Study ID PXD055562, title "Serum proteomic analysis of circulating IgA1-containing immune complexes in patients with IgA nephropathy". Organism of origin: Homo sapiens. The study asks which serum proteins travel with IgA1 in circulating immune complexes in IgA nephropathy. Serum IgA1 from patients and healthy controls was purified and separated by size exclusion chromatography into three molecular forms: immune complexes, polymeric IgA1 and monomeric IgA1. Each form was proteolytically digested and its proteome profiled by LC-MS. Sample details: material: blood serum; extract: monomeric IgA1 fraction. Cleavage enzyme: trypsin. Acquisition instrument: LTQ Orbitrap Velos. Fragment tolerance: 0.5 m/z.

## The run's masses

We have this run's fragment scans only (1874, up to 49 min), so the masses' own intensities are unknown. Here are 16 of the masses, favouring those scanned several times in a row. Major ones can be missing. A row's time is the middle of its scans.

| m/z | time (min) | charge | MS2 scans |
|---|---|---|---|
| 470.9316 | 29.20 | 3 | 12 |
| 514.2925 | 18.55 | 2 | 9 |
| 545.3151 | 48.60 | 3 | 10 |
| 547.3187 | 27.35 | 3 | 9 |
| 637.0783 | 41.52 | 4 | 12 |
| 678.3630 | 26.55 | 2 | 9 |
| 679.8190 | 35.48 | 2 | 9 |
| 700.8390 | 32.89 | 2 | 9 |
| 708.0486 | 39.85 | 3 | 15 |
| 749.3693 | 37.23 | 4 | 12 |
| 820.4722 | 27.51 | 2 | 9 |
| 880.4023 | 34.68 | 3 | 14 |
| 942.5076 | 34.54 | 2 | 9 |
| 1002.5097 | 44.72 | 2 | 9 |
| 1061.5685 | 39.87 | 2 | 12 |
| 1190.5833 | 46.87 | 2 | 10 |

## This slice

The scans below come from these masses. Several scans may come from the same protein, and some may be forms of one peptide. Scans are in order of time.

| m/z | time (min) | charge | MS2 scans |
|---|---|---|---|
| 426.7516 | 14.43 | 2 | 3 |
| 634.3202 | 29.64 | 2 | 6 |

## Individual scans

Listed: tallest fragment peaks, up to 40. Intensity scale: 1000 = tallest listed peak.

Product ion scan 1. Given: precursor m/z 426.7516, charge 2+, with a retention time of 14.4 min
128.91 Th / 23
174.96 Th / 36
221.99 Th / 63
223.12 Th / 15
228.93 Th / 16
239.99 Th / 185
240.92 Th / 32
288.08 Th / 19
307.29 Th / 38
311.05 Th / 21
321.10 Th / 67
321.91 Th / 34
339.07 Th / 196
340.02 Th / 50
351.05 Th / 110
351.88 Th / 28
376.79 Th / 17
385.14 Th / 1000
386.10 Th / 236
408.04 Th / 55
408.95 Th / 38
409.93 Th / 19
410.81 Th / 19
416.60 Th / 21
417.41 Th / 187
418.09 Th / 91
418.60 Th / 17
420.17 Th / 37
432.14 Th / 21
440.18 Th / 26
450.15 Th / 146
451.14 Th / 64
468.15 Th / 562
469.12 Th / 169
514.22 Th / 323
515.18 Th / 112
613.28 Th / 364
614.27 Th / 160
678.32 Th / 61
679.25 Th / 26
Peak labels:
* 174.96 = y(1) +R
* 514.22 = y(4) +PLE
* 339.07 = b(3) +QLP
* 678.32 = b(6) +PLE
* 321.10 = b(3)-H2O
* 311.05 = a(3)
* 515.18 = y(4) isotope
* 679.25 = b(6) isotope
Proposed peptide: QLPPLER, likely, 75%; anything else, long shot, 25%

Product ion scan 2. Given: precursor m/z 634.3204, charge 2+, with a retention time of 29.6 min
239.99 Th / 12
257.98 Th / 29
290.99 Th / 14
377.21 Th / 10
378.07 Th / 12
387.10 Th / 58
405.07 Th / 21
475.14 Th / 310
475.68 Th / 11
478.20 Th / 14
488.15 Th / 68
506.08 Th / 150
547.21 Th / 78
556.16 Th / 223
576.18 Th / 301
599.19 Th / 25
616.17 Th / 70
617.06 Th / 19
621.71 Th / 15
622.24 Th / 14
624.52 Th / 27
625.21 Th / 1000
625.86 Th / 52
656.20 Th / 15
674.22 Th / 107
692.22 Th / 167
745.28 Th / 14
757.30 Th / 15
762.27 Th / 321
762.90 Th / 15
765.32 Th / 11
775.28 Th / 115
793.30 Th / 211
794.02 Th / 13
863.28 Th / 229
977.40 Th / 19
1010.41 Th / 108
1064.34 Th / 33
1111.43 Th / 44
Peak labels:
* 378.07 = y(4)
* 475.14 = y(5) +P
* 576.18 = y(6) +T
* 762.27 = y(7) +W
* 863.28 = y(8) +T
* 1010.41 = y(9) +F
* 1111.43 = y(10) +T
* 556.16 = y(10)^2
* 257.98 = b(3) +GVT
* 405.07 = b(4) +F
* 506.08 = b(5) +T
* 692.22 = b(6) +W
* 793.30 = b(7) +T
* 977.40 = b(9) +PS
* 1064.34 = b(10) +S
* 547.21 = y(10)-H2O^2
* 239.99 = b(3)-H2O
* 387.10 = b(4)-H2O
* 488.15 = b(5)-H2O
* 674.22 = b(6)-H2O
* 775.28 = b(7)-H2O
* 625.21 = prec-H2O^2
Proposed peptide: GVTFTWTPSSGK, near certain, 99%

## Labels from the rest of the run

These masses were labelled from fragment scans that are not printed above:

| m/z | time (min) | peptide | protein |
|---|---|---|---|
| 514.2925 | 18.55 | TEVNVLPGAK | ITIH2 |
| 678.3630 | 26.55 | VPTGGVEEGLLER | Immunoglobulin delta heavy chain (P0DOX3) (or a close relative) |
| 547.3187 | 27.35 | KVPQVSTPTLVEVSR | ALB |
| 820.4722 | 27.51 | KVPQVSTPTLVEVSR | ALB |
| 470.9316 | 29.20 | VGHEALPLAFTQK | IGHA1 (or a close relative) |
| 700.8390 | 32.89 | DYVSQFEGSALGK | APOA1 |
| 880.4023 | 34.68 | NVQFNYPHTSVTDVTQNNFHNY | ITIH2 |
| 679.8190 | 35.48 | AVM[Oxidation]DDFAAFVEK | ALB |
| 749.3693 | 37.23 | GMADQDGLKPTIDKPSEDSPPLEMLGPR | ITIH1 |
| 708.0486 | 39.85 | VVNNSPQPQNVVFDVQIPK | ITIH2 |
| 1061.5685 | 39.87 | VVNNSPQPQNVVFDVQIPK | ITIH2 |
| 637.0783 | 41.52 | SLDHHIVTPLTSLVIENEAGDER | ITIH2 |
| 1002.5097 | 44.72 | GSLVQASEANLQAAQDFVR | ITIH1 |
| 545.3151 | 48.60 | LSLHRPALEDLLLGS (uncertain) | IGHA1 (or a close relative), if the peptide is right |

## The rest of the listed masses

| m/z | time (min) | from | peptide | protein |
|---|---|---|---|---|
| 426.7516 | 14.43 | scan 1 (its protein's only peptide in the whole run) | QLPPLER (uncertain) | AMBRA1 (or a close relative), if the peptide is right (rests on one peptide) |
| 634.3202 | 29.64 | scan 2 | GVTFTWTPSSGK | IGHA1 |
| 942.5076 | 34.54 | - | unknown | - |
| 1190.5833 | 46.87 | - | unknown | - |